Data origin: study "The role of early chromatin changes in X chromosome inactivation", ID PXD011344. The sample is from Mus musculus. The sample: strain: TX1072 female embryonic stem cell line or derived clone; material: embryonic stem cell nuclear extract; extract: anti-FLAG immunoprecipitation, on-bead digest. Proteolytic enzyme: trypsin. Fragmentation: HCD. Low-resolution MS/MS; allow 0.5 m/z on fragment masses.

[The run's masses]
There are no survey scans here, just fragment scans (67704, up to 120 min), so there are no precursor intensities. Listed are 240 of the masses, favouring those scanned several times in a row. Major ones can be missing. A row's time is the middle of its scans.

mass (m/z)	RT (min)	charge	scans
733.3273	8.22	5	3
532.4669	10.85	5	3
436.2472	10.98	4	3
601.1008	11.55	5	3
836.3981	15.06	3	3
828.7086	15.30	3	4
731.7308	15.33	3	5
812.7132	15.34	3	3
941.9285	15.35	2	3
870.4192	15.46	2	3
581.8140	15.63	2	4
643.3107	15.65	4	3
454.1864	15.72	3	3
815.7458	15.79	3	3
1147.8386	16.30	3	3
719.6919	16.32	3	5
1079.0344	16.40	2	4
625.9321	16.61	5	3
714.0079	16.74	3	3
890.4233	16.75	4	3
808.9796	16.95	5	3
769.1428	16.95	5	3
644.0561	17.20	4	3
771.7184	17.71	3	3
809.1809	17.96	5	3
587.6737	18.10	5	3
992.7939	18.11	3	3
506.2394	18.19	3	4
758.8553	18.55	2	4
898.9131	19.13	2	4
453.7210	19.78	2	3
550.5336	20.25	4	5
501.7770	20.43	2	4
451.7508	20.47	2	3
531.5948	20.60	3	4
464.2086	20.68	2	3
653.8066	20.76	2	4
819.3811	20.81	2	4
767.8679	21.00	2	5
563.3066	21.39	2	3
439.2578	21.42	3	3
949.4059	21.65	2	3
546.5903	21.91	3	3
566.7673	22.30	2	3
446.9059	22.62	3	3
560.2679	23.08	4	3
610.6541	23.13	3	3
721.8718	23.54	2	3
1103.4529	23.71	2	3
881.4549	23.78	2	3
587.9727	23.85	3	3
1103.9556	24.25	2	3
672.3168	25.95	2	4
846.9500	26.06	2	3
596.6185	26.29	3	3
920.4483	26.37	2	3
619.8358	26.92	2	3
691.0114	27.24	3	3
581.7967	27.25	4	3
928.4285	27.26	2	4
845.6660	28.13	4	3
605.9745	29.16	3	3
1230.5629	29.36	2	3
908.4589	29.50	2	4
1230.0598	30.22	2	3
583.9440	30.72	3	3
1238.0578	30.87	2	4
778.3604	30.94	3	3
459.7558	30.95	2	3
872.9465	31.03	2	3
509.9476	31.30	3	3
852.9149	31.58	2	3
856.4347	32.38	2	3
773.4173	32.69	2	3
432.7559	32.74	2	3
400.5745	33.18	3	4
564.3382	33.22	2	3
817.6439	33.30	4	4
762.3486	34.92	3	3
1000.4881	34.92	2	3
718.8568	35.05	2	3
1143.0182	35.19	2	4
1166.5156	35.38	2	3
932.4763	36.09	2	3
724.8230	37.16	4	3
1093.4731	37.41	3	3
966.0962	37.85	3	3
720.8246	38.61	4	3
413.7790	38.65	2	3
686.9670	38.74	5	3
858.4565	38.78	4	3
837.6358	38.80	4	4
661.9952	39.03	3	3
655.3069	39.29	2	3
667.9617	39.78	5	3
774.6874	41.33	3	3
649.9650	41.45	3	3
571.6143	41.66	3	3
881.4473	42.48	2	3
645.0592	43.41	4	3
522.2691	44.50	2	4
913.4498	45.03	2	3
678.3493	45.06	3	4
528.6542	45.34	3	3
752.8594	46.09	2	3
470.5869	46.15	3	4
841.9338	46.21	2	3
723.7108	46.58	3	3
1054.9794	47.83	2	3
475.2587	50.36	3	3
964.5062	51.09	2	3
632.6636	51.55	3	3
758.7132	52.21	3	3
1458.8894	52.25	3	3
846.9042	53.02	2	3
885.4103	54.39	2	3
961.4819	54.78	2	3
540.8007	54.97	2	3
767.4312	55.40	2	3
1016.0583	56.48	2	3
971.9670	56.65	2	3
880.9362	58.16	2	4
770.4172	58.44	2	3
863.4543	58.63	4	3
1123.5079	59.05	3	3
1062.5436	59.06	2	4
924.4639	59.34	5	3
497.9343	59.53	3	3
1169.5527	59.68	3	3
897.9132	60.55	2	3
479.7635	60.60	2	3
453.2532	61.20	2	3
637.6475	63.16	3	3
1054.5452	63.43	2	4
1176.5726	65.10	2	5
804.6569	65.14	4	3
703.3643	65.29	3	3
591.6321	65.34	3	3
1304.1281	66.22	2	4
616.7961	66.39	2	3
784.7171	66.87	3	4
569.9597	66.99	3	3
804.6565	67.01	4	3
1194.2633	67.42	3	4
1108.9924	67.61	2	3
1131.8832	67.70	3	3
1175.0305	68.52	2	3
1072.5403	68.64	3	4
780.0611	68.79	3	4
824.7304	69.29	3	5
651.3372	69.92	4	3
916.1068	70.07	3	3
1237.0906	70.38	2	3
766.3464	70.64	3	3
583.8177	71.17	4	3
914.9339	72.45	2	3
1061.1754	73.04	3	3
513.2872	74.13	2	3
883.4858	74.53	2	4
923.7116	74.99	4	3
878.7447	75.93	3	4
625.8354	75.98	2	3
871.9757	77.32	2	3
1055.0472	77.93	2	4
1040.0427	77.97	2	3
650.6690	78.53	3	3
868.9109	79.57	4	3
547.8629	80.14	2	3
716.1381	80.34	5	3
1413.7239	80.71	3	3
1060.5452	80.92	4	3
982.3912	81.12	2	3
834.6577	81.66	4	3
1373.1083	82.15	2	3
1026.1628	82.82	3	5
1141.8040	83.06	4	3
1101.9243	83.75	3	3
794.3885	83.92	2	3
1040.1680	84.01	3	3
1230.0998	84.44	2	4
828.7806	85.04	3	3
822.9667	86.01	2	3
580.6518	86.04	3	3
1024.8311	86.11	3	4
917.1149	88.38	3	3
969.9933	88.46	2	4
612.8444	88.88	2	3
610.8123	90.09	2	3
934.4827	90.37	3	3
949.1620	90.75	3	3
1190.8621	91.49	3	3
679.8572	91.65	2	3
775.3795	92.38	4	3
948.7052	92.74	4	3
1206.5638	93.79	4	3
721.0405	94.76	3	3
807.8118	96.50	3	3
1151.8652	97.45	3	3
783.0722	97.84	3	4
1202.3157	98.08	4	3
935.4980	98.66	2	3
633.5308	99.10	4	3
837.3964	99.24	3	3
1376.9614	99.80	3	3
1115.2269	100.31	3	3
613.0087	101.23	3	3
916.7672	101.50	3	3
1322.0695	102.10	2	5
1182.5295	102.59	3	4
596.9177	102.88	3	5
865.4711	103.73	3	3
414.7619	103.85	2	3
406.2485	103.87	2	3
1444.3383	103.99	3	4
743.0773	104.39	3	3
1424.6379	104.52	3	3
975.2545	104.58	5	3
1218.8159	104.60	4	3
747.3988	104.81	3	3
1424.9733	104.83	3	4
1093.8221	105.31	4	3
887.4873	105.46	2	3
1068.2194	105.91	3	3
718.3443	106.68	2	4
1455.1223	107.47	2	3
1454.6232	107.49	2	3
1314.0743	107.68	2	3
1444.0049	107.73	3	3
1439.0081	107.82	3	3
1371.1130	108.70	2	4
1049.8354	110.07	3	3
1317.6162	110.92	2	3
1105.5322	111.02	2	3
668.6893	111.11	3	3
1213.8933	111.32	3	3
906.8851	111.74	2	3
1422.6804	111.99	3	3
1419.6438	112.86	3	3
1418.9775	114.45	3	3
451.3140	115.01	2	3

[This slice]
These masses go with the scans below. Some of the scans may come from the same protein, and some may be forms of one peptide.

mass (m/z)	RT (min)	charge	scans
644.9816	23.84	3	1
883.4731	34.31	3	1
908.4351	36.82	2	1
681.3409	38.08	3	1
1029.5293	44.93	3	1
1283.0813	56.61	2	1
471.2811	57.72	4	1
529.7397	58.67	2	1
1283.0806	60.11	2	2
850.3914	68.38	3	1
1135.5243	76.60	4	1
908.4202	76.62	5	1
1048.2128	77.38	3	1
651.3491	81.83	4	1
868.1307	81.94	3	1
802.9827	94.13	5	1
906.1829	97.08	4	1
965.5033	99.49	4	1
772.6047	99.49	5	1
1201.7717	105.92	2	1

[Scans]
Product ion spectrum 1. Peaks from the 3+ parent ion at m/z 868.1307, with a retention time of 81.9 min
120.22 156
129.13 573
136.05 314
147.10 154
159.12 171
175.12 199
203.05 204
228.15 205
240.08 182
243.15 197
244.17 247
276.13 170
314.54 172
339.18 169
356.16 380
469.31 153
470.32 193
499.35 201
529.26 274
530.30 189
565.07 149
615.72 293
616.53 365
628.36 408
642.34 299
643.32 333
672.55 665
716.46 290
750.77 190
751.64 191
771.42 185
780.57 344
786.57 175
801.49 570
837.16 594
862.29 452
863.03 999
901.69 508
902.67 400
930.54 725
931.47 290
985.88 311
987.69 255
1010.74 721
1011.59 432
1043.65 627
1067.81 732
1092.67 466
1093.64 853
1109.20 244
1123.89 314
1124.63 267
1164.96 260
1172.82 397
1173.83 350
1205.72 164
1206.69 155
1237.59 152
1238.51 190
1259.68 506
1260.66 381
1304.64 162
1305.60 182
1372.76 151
Identified fragments:
ion	m/z
y1	175.12
y7	801.49
y8	930.54
y9	1043.65
y11	1259.68
y12	1372.76
y13++	750.77
y17++	985.88
y21++	1237.59
b10++	615.72
b11++	672.55
b13++	780.57
b14++	837.16
b15++	901.69
y4-H2O	499.35
b2-H2O	240.08
b13-H2O++	771.42
b21-H2O++	1205.72
y10 or y20++	1172.82
precursor-H2O+++	862.29
y8 isotope	931.47
y11 isotope	1260.66
ID: KEEMDKLLDKISELEGNLQTLR
Estimated probability: 0.99
From: Neurabin-2 (Ppp1r9b, Q6R891)

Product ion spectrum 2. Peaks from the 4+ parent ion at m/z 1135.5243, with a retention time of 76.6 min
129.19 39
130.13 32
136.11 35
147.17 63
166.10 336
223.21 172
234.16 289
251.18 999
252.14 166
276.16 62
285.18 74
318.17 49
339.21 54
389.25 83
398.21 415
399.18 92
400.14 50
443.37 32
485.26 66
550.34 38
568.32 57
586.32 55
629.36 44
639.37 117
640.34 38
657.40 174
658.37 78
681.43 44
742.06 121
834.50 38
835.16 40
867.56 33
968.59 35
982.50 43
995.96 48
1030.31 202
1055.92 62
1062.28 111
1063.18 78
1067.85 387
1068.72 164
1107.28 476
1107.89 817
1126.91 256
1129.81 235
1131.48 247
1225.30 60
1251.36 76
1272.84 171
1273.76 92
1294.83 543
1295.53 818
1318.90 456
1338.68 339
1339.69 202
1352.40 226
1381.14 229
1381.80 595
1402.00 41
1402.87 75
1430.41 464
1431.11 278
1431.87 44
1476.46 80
Identified fragments:
ion	m/z
y1	147.17
y2	276.16
y3	389.25
y5	681.43
y8	968.59
y12	1338.68
y19+++	742.06
y21++	1251.36
y24++	1430.41
y33+++	1294.83
y35+++	1352.40
y36+++	1381.14
b2	251.18
b3	398.21
b4	485.26
b5	586.32
b6	657.40
b8	867.56
b27+++	1067.85
y1-H2O	129.19
b5-H2O	568.32
b6-H2O	639.37
a2	223.21
a6	629.36
b4-H2O++ or b2-NH3	234.16
imm Y	136.11
b3 isotope	399.18
b6-H2O isotope	640.34
b6 isotope	658.37
y12 isotope	1339.69
ID: IHFSTAPIQVFSTYSNEDYDRRNEDVDPMAASAEYELEK isolated at M+1
Estimated probability: 0.75
Other contenders: IHFSTAPIQVFSTYSNEDYDRRN[+0.9840]EDVDPMAASAEYELEK (confidence 0.05); anything else (confidence 0.20)
From: Neurabin-2 (Ppp1r9b, Q6R891), if the peptide is right

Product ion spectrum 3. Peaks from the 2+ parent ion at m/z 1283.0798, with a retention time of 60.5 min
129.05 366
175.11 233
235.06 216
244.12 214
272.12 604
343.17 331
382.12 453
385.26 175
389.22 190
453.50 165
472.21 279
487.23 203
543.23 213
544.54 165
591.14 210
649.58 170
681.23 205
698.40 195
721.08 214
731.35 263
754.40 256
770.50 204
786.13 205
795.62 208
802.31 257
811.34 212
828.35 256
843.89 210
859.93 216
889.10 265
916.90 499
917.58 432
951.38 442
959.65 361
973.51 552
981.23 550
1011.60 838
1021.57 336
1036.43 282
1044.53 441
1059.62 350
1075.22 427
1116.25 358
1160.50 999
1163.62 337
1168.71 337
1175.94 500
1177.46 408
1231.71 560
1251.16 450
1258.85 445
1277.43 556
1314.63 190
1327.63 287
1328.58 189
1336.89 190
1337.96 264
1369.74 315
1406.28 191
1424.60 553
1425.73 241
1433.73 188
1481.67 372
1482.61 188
Identified fragments:
ion	m/z
y1	175.11
y2	272.12
y3	343.17
y4	472.21
y5	543.23
y7	731.35
y8	802.31
y11	973.51
y12	1044.53
y15	1327.63
y16	1424.60
y17	1481.67
y23++	1036.43
b2	235.06
b3	382.12
b6	754.40
b7	811.34
y15 isotope	1328.58
y16 isotope	1425.73
y17 isotope	1482.61
ID: SM[+15.9949]FLQMGTTAGPPGEAGGGAGMAEAPR
Estimated probability: 0.95
From: Neurabin-2 (Ppp1r9b, Q6R891)

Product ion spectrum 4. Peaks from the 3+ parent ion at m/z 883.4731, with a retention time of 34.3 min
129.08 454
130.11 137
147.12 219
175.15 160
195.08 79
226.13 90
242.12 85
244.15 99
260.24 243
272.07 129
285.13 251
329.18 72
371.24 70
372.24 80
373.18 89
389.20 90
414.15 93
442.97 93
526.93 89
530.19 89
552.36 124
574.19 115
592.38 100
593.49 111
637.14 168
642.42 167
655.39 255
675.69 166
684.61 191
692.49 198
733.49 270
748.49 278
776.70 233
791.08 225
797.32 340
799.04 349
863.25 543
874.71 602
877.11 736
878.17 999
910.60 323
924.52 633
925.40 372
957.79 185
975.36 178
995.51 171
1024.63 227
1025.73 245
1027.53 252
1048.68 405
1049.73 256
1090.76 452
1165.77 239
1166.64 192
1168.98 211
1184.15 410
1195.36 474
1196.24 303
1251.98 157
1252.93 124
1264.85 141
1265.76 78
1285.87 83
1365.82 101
Identified fragments:
ion	m/z
y1	147.12
y2	260.24
y3	389.20
y3++	195.08
y4	552.36
y7	924.52
y8++	526.93
y9	1165.77
y10	1264.85
y11	1365.82
b2	285.13
b3	414.15
b5	655.39
b8	1027.53
b10++	642.42
b13++	799.04
b14++	863.25
b19++	1195.36
b19+++	797.32
b20++	1251.98
y3-H2O	371.24
y3-NH3	372.24
b12-H2O++	733.49
a1 or y1-H2O	129.08
y7 isotope	925.40
y9 isotope	1166.64
y10 isotope	1265.76
ID: RQEQLKEDQQTVLKPQFYEIK
Estimated probability: 0.99
From: Nucleolar protein 10 (Nol10, Q5RJG1)

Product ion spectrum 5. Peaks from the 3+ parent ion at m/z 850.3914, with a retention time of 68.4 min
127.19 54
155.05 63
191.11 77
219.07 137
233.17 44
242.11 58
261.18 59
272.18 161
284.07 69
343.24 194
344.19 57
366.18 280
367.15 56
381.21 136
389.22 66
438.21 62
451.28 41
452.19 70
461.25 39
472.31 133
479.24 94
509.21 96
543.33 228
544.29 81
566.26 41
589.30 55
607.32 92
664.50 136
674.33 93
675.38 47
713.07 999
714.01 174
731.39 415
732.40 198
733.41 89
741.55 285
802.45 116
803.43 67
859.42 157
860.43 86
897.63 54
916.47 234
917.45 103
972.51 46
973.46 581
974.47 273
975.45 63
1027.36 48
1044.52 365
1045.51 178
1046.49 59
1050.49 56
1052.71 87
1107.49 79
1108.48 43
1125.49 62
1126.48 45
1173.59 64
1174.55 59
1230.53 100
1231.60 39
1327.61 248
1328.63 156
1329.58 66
Against scan 3, the neutral mass is about 15.99 Da lighter. Recurring here: that scan's y3, y4, y5, y7, y8, y11, y12 and y15. Moved by the same mass: scan 3's b2 to 219.07, b3 to 366.18.
Identified fragments:
ion	m/z
y2	272.18
y3	343.24
y4	472.31
y5	543.33
y6	674.33
y7	731.39
y8	802.45
y9	859.42
y10	916.47
y11	973.46
y12	1044.52
y13	1173.59
y14	1230.53
y15	1327.61
y15++	664.50
y16++	713.07
y17++	741.55
b2	219.07
b3	366.18
b4	479.24
b5	607.32
b11	1125.49
y21-H2O++	897.63
b4-H2O	461.25
b5-H2O	589.30
b10-H2O	1050.49
b11-H2O	1107.49
a2	191.11
a4	451.28
b3 isotope	367.15
y5 isotope	544.29
y6 isotope	675.38
y7 isotope	732.40
y8 isotope	803.43
y9 isotope	860.43
y10 isotope	917.45
y11 isotope	974.47
y12 isotope	1045.51
b11 isotope	1126.48
y13 isotope	1174.55
y15 isotope	1328.63
ID: SMFLQMGTTAGPPGEAGGGAGMAEAPR
Estimated probability: 0.99
From: Neurabin-2 (Ppp1r9b, Q6R891)

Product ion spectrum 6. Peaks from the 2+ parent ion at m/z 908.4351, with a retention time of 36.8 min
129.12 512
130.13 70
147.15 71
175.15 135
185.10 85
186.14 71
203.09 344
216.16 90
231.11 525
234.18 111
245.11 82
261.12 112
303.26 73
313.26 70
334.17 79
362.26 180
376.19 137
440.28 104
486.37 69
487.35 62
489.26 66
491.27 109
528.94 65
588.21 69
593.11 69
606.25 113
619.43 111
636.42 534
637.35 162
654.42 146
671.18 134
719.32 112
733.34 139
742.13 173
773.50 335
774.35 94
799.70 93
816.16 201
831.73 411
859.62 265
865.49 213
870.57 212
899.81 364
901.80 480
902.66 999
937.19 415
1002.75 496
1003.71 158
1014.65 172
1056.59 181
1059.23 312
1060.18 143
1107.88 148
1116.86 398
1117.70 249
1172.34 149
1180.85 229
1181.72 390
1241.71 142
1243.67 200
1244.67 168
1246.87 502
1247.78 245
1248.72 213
Identified fragments:
ion	m/z
y1	175.15
y2	303.26
y3	440.28
y5	636.42
y6	773.50
y8	1014.65
y10	1248.72
y12++	742.13
y13++	799.70
b3	334.17
y5-NH3	619.43
precursor-H2O++	899.81
y6 isotope	774.35
ID: SMDSFSFLQHPVHQR
Estimated probability: 0.98
From: Unconventional myosin-IXa (Myo9a, Q8C170)

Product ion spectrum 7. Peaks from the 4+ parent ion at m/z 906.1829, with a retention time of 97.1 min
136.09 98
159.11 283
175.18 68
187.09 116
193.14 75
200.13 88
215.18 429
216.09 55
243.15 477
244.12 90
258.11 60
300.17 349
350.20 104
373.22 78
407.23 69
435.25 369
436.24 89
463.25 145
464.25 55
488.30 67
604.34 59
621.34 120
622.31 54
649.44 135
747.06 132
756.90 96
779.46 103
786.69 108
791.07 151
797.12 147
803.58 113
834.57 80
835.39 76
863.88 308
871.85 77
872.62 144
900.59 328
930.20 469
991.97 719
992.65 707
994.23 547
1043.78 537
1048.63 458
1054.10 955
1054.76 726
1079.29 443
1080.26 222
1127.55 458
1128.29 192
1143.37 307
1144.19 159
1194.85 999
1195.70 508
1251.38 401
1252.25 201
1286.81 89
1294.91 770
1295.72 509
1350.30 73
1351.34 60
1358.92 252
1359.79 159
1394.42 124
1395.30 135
Identified fragments:
ion	m/z
y1	175.18
y4	488.30
y6	779.46
y10++	604.34
y12++	747.06
y13++	803.58
y14++	871.85
y16++	994.23
y17++	1043.78
y18++	1079.29
y20++	1194.85
y20+++	797.12
y21++	1251.38
y21+++	834.57
y22++	1294.91
y23++	1358.92
y24++	1394.42
y24+++	930.20
y26+++	991.97
y27+++	1054.10
y29+++	1127.55
b2	243.15
b3	300.17
b4	463.25
b5	649.44
a2	215.18
a5	621.34
y19++ or b20++	1143.37
imm Y	136.09
imm W	159.11
b4 isotope	464.25
ID: LEGYWGEAQSLCQAVDEHLRETQAQYQALER
Estimated probability: 0.99
From: Neurabin-2 (Ppp1r9b, Q6R891)

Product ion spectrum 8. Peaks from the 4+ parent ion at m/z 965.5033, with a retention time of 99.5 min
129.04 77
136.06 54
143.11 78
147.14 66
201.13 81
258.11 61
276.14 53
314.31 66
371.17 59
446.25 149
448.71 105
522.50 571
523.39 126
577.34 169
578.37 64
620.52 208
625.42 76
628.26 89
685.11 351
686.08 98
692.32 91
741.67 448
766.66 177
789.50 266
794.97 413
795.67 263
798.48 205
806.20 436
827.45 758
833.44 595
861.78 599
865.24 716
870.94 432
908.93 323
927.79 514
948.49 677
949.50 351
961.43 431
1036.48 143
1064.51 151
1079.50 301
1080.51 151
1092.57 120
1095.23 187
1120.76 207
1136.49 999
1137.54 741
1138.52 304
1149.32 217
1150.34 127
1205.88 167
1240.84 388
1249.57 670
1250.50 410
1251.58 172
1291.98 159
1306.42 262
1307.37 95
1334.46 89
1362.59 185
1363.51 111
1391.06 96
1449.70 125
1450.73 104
Identified fragments:
ion	m/z
y1	147.14
y2	276.14
y4	446.25
y5	577.34
y6	692.32
y10	948.49
y11	1079.50
y12	1136.49
y13	1249.57
y13++	625.42
y14	1362.59
y15	1449.70
b7++	448.71
b8++	522.50
b10++	620.52
b11++	685.11
b12++	741.67
b13++	806.20
b18++	1064.51
b19++	1120.76
b20++	1149.32
b20+++	766.66
b21++	1205.88
b22+++	833.44
b23+++	870.94
b24+++	908.93
b25++	1391.06
b31+++	1095.23
y2-H2O	258.11
y3-H2O	371.17
b15++ or b25+++	927.79
y5 isotope	578.37
y10 isotope	949.50
y11 isotope	1080.51
y12 isotope	1137.54
y13 isotope	1250.50
y14 isotope	1363.51
y15 isotope	1450.73
ID: RVERLELFPVELEKDSEGLGISIIGMGAGADMGLEK
Estimated probability: 0.99
From: Neurabin-2 (Ppp1r9b, Q6R891)

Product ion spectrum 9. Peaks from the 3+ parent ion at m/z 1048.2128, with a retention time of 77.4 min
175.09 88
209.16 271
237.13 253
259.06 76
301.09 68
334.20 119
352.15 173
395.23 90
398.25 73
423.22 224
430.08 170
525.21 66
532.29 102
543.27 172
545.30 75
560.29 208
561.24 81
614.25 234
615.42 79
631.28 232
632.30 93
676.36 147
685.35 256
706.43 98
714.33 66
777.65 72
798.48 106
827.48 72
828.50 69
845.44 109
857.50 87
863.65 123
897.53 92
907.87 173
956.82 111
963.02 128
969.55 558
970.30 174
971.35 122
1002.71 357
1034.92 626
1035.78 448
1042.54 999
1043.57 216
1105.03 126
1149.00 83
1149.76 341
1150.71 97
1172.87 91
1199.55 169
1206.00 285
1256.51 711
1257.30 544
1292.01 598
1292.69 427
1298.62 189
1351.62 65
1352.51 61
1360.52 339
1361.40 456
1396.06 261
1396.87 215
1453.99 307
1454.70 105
Identified fragments:
ion	m/z
y1	175.09
y19++	1034.92
y21++	1149.76
y22++	1206.00
y23++	1256.51
y24++	1292.01
y25++	1360.52
y26++	1396.06
y27++	1453.99
y28+++	1002.71
b2	237.13
b3	352.15
b4	423.22
b5	560.29
b6	631.28
b8	845.44
y25-H2O++	1351.62
b3-H2O	334.20
b7-H2O	714.33
b8-H2O	827.48
a2	209.16
a4	395.23
a5	532.29
y16++ or y25+++	907.87
y27+++ or y8-NH3	969.55
precursor-H2O+++	1042.54
b5 isotope	561.24
b6 isotope	632.30
ID: HVDAHATLNDGVVVQVMGLLSNNNQ[+0.9840]ALRR
Estimated probability: 0.25
Other contenders: HVDAHATLNDGVVVQVMGLLSNNN[+0.9840]QALRR (confidence 0.25); HVDAHATLNDGVVVQVMGLLSNN[+0.9840]NQALRR (confidence 0.20); HVDAHATLNDGVVVQVMGLLSN[+0.9840]NNQALRR (confidence 0.20); anything else (confidence 0.10)
From: Ras GTPase-activating protein-binding protein 1 (G3bp1, P97855)

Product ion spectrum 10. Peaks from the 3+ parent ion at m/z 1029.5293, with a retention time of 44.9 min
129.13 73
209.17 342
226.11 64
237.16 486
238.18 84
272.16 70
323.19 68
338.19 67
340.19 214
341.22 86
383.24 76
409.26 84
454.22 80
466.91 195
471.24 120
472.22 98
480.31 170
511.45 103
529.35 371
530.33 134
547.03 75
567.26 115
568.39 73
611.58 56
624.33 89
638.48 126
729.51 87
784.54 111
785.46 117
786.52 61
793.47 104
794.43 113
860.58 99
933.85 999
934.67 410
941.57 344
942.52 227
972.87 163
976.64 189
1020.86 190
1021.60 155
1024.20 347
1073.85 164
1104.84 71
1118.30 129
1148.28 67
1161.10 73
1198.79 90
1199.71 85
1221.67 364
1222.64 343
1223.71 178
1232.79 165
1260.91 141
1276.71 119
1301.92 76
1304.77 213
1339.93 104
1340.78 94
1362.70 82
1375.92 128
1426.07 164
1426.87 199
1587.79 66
Identified fragments:
ion	m/z
y5	529.35
y7	729.51
y9	941.57
y9++	471.24
y13	1426.87
y18++	933.85
y22++	1104.84
y23++	1148.28
y26++	1260.91
y28++	1339.93
y30++	1426.07
b2	237.16
b3	338.19
b4	409.26
b5	480.31
b6	567.26
b7	624.33
b12	1021.60
b13++	547.03
b14	1221.67
b14++	611.58
b23++	1073.85
y1-H2O	129.13
a2	209.17
b12++ or y5-H2O	511.45
y5 isotope	530.33
y9 isotope	942.52
b14 isotope	1222.64
ID: HVTAASGPASAAAEPPSTGKEIDPDSIPTAIK
Estimated probability: 0.99
From: Serine/Arginine-related protein 53 (Rsrc1, Q9DBU6)

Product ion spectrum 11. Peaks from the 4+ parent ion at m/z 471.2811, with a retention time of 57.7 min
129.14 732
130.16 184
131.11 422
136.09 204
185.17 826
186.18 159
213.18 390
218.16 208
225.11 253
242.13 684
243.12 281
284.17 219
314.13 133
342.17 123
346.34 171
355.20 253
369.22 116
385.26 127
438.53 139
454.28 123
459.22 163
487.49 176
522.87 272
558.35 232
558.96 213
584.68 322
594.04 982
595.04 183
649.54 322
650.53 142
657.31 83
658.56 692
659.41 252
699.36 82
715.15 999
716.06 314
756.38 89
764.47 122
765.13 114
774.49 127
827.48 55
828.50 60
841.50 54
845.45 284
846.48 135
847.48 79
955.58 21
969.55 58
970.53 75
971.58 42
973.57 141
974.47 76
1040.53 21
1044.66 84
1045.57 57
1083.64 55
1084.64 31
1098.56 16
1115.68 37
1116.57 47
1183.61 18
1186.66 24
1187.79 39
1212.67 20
Identified fragments:
ion	m/z
y2	218.16
y3	346.34
y4	459.22
y6	659.41
y7	774.49
y8	845.45
y9	973.57
y9++	487.49
y10	1044.66
y10++	522.87
y11	1115.68
y11++	558.35
y12	1186.66
y12++	594.04
y13++	658.56
y14++	715.15
y15++	764.47
b2	242.13
b3	355.20
b4	454.28
b5++	284.17
y1-H2O	129.14
y7-H2O	756.38
y8-H2O	827.48
y8-NH3	828.50
y9-H2O	955.58
y13-H2O++	649.54
b2-NH3	225.11
y8 isotope	846.48
y9 isotope	974.47
y10 isotope	1045.57
ID: LQLVLEAAAKADEALKAK
Estimated probability: 0.99
From: Serine/Arginine-related protein 53 (Rsrc1, Q9DBU6)

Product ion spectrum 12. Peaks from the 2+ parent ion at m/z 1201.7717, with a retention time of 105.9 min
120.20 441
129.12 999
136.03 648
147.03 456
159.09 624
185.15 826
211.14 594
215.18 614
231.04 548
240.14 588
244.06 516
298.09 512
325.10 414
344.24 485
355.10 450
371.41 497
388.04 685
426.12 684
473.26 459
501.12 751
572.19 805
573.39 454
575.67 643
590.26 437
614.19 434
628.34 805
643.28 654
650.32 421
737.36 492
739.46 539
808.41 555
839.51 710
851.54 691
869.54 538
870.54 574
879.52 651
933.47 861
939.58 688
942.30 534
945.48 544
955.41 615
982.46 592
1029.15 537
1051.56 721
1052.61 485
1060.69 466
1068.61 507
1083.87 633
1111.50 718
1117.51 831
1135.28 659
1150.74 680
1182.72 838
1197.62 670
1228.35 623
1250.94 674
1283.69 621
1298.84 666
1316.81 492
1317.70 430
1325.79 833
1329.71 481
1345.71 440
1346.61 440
Identified fragments: none
ID: unassigned

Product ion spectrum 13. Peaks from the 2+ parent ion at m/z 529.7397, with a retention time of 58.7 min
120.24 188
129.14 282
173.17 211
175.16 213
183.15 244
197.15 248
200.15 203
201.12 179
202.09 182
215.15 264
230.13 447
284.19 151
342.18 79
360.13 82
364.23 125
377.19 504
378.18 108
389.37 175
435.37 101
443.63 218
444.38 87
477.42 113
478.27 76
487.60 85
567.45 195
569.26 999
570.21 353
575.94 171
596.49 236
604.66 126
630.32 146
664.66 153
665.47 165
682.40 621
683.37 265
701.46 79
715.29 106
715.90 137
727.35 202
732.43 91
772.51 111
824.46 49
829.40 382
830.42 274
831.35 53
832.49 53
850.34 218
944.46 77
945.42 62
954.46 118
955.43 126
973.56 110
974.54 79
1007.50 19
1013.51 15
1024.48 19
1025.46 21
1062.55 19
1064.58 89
Identified fragments:
ion	m/z
y1	175.16
y5	569.26
y6	682.40
y7	829.40
y8	944.46
b2	230.13
b3	377.19
b3-NH3	360.13
a2	202.09
imm F	120.24
b3 isotope	378.18
y5 isotope	570.21
y6 isotope	683.37
ID: NDFLGSFCR
Estimated probability: 0.99
From: Sphingomyelin phosphodiesterase 4 (Smpd4, Q6ZPR5)

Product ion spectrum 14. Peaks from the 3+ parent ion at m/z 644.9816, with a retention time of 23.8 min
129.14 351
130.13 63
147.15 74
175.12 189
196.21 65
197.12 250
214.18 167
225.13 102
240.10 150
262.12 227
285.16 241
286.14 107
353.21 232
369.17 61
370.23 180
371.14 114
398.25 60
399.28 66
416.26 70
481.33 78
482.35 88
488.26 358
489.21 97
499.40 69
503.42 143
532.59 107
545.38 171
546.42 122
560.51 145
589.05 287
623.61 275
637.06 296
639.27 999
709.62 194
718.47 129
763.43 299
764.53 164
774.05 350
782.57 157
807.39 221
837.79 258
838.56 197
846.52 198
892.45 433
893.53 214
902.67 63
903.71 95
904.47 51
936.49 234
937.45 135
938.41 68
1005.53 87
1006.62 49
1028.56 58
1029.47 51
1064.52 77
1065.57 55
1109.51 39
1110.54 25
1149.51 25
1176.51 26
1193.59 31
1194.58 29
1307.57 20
Identified fragments:
ion	m/z
y1	175.12
y3	416.26
y4	545.38
y6	807.39
y7	936.49
y8	1064.52
y8++	532.59
y9	1193.59
y10	1307.57
y11++	718.47
y12++	782.57
y13++	846.52
b3	370.23
b8++	499.40
y3-H2O	398.25
y3-NH3	399.28
y9-NH3	1176.51
b2-NH3	225.13
b3-NH3	353.21
b4-NH3	481.33
b9-NH3	1109.51
a2	214.18
precursor-H2O+++	639.27
y7 isotope	937.45
y8 isotope	1065.57
b9-NH3 isotope	1110.54
y9 isotope	1194.58
ID: QLQQQNEKEMMEQIR
Estimated probability: 0.99
From: Unconventional myosin-IXa (Myo9a, Q8C170)

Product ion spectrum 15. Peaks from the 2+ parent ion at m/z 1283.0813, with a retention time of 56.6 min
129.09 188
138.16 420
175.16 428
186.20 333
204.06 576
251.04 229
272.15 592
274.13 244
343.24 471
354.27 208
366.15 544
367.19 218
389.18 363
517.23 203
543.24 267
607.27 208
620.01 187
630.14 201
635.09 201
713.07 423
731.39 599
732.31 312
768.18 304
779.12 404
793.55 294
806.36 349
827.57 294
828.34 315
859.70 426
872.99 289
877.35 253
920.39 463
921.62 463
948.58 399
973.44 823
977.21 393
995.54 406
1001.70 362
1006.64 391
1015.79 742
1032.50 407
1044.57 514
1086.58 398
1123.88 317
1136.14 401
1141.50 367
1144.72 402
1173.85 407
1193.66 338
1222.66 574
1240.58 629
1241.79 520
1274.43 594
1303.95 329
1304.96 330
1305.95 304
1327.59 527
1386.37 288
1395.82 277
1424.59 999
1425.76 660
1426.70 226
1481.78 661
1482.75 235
The same precursor as scan 3, but 4 min earlier. A modification may sit on another residue here, which would move the fragments between the two sites. The peaks in common include scan 3's y3, y5, y7, y11, y12, y15, y16 and y17.
Identified fragments:
ion	m/z
y1	175.16
y2	272.15
y3	343.24
y5	543.24
y7	731.39
y11	973.44
y12	1044.57
y15	1327.59
y16	1424.59
y16++	713.07
y17	1481.78
y19++	827.57
b3	366.15
b5	607.27
b11	1141.50
b9-H2O	995.54
precursor-H2O++	1274.43
y7 isotope	732.31
y16 isotope	1425.76
y17 isotope	1482.75
ID: SMFLQM[+15.9949]GTTAGPPGEAGGGAGMAEAPR
Estimated probability: 0.99
From: Neurabin-2 (Ppp1r9b, Q6R891)

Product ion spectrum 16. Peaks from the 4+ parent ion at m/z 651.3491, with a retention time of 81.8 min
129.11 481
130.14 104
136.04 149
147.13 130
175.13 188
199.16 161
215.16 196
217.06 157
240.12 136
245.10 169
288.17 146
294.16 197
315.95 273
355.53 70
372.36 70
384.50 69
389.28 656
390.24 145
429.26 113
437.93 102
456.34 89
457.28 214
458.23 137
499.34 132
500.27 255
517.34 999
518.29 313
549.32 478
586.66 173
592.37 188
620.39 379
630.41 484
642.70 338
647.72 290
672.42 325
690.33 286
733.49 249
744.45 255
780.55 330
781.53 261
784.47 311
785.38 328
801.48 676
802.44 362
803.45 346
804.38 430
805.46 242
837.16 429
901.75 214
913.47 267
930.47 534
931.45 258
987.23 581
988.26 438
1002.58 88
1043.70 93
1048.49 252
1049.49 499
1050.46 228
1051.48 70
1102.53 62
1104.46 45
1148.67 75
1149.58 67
The same neutral mass as scan 1, at another charge and at about the same time. Shared peaks include that scan's b11++, b13++, b14++, b15++, y1, y7 and y8.
Identified fragments:
ion	m/z
y1	175.13
y2	288.17
y3	389.28
y4	517.34
y5	630.41
y5++	315.95
y6	744.45
y7	801.48
y8	930.47
b7++	437.93
b9	1102.53
b11++	672.42
b13++	780.55
b14++	837.16
b15++	901.75
b16+++	620.39
b17++	987.23
y4-H2O	499.34
y7-NH3	784.47
y8-NH3	913.47
b2-H2O	240.12
b4-H2O or y4-NH3	500.27
y9 or b18++	1043.70
y3 isotope	390.24
y7 isotope	802.44
y8 isotope	931.45
ID: KEEMDKLLDKISELEGNLQTLR
Estimated probability: 0.99
From: Neurabin-2 (Ppp1r9b, Q6R891)

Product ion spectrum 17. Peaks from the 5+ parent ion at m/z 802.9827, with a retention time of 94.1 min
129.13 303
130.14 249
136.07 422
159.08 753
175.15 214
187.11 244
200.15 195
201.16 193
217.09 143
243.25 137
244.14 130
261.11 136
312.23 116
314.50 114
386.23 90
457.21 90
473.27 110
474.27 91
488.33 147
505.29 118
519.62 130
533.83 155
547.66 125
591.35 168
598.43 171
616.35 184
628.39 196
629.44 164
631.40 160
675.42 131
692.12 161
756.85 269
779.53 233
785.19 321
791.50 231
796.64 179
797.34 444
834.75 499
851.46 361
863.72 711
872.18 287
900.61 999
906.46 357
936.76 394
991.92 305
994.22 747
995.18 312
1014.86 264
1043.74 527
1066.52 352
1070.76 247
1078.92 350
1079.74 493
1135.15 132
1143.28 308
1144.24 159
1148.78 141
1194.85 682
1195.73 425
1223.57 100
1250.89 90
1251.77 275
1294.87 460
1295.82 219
Identified fragments:
ion	m/z
y1	175.15
y4	488.33
y5	616.35
y6	779.53
y14++	872.18
y15++	936.76
y16++	994.22
y17++	1043.74
y18++	1078.92
y19++	1143.28
y20++	1194.85
y21+++	834.75
y22++	1294.87
y23+++	906.46
y26+++	991.92
b2	261.11
b5	631.40
b7	851.46
b8++	519.62
b9++	547.66
b10	1223.57
y5-H2O	598.43
y22+++ or b15++	863.72
imm Y	136.07
imm W	159.08
ID: MEKLEGYWGEAQSLCQAVDEHLRETQAQYQALER isolated at M+1
Estimated probability: 0.85
Other contenders: anything else (confidence 0.15)
From: Neurabin-2 (Ppp1r9b, Q6R891)

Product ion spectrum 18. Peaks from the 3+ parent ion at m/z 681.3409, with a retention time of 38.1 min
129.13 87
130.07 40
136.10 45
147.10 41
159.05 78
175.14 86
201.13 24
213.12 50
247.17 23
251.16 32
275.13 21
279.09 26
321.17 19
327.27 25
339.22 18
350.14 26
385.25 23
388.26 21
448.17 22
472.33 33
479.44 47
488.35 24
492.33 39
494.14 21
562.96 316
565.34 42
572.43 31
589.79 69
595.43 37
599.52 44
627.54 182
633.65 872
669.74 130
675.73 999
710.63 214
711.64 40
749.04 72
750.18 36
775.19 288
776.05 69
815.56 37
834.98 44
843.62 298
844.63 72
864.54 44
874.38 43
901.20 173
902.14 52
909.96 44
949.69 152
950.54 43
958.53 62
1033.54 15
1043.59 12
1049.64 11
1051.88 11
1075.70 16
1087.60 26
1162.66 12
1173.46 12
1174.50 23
Identified fragments:
ion	m/z
y1	175.14
y4	565.34
y7	949.69
y11++	710.63
y12++	775.19
y13++	843.62
y13+++	562.96
y14++	901.20
y15+++	633.65
b8	864.54
y15-H2O+++	627.54
precursor-H2O+++	675.73
imm Y	136.10
y7 isotope	950.54
ID: GSPDHELQQTIRDNLYR
Estimated probability: 0.99
From: Membrane-associated guanylate kinase, WW and PDZ domain-containing protein 1 (Magi1, Q6RHR9)

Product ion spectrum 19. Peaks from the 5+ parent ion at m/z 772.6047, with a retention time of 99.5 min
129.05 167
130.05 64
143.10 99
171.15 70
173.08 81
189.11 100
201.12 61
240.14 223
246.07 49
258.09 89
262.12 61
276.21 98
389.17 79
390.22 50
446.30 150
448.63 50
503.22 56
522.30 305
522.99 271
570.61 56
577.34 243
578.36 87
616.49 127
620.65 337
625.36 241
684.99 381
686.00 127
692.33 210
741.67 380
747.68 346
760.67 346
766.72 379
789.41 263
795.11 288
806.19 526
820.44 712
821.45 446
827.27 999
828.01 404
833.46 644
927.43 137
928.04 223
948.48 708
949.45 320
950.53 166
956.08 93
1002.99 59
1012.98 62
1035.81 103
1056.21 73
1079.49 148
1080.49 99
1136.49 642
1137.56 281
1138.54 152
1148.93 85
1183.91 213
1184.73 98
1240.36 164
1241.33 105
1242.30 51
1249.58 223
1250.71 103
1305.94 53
Same neutral mass as scan 8, in a different charge state and at about the same time. The peaks in common include that scan's y4, y5, y6, y10, y11, y12, y13 and y13++.
Identified fragments:
ion	m/z
y2	276.21
y3	389.17
y4	446.30
y5	577.34
y6	692.33
y8	820.44
y10	948.48
y11	1079.49
y12	1136.49
y13	1249.58
y13++	625.36
b8++	522.30
b10++	620.65
b11++	684.99
b12++	741.67
b13++	806.19
b17++	1035.81
b19+++	747.68
b20+++	766.72
b22+++	833.46
b23++	1305.94
y2-H2O	258.09
b22-H2O++	1240.36
y5 isotope	578.36
y8 isotope	821.45
y10 isotope	949.45
y11 isotope	1080.49
y12 isotope	1137.56
y13 isotope	1250.71
ID: RVERLELFPVELEKDSEGLGISIIGMGAGADMGLEK
Estimated probability: 0.99
From: Neurabin-2 (Ppp1r9b, Q6R891)

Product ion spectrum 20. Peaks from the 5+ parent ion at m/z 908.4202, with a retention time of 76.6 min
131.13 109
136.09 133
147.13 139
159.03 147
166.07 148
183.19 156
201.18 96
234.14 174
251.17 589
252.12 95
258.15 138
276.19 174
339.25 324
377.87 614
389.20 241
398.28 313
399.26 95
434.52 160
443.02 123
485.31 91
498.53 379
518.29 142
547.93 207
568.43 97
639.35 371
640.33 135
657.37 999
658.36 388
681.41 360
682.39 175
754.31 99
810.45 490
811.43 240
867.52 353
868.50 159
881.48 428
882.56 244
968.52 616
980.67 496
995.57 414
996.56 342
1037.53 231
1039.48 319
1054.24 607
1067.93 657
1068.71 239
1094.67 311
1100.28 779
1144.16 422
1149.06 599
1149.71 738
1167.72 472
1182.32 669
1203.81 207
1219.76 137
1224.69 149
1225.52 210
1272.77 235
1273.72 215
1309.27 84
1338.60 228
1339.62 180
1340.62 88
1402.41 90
Identified fragments:
ion	m/z
y1	147.13
y2	276.19
y3	389.20
y4	518.29
y5	681.41
y6	810.45
y7	881.48
y8	968.52
y9	1039.48
y12	1338.60
y26+++	1037.53
y29+++	1149.06
b2	251.17
b3	398.28
b4	485.31
b6	657.37
b7	754.31
b7++	377.87
b8	867.52
b8++	434.52
b9	995.57
b9++	498.53
b10	1094.67
b10++	547.93
b27+++	1067.93
y2-H2O	258.15
b5-H2O	568.43
b6-H2O	639.35
b20-H2O++	1149.71
b2-NH3 or b4-H2O++	234.14
imm Y	136.09
b3 isotope	399.26
b6-H2O isotope	640.33
b6 isotope	658.36
y5 isotope	682.39
y6 isotope	811.43
b8 isotope	868.50
y7 isotope	882.56
y12 isotope	1339.62
ID: IHFSTAPIQVFSTYSNEDYDRRNEDVDPMAASAEYELEK
Estimated probability: 0.99
From: Neurabin-2 (Ppp1r9b, Q6R891)

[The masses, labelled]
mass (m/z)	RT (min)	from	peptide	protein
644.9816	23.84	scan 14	QLQQQNEKEMMEQIR	Myo9a
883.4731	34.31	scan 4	RQEQLKEDQQTVLKPQFYEIK	Nol10
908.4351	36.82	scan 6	SMDSFSFLQHPVHQR	Myo9a
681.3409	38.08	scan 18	GSPDHELQQTIRDNLYR	Magi1
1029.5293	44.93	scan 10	HVTAASGPASAAAEPPSTGKEIDPDSIPTAIK	Rsrc1
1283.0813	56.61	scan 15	SMFLQM[+15.9949]GTTAGPPGEAGGGAGMAEAPR	Ppp1r9b
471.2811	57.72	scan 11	LQLVLEAAAKADEALKAK	Rsrc1
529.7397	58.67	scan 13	NDFLGSFCR	Smpd4
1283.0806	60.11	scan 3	SM[+15.9949]FLQMGTTAGPPGEAGGGAGMAEAPR	Ppp1r9b
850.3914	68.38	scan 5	SMFLQMGTTAGPPGEAGGGAGMAEAPR	Ppp1r9b
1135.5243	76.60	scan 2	IHFSTAPIQVFSTYSNEDYDRRNEDVDPMAASAEYELEK isolated at M+1 (uncertain)	Ppp1r9b, if the peptide is right
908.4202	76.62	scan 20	IHFSTAPIQVFSTYSNEDYDRRNEDVDPMAASAEYELEK	Ppp1r9b
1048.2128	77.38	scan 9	HVDAHATLNDGVVVQVMGLLSNNNQ[+0.9840]ALRR (site uncertain)	G3bp1
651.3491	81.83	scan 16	KEEMDKLLDKISELEGNLQTLR	Ppp1r9b
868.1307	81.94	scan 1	KEEMDKLLDKISELEGNLQTLR	Ppp1r9b
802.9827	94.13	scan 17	MEKLEGYWGEAQSLCQAVDEHLRETQAQYQALER isolated at M+1	Ppp1r9b
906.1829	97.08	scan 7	LEGYWGEAQSLCQAVDEHLRETQAQYQALER	Ppp1r9b
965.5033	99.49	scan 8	RVERLELFPVELEKDSEGLGISIIGMGAGADMGLEK	Ppp1r9b
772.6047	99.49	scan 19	RVERLELFPVELEKDSEGLGISIIGMGAGADMGLEK	Ppp1r9b
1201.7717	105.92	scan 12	unlabelled	-

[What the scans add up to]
- Scans 1, 3, 5, 7, 8, 15, 16, 17, 19 and 20: 6 peptides of Neurabin-2 (Ppp1r9b, Q6R891). These scans cover residues 59-85, 449-523, 720-753 and 791-812 of its 817 residues. Scan 2 may belong here too.
- Scans 6 and 14: 2 peptides of Unconventional myosin-IXa (Myo9a, Q8C170). These scans cover residues 740-754 and 1510-1524 of its 2542 residues.
- Scans 10 and 11: 2 peptides of Serine/Arginine-related protein 53 (Rsrc1, Q9DBU6). These scans cover residues 187-204 and 262-293 of its 334 residues.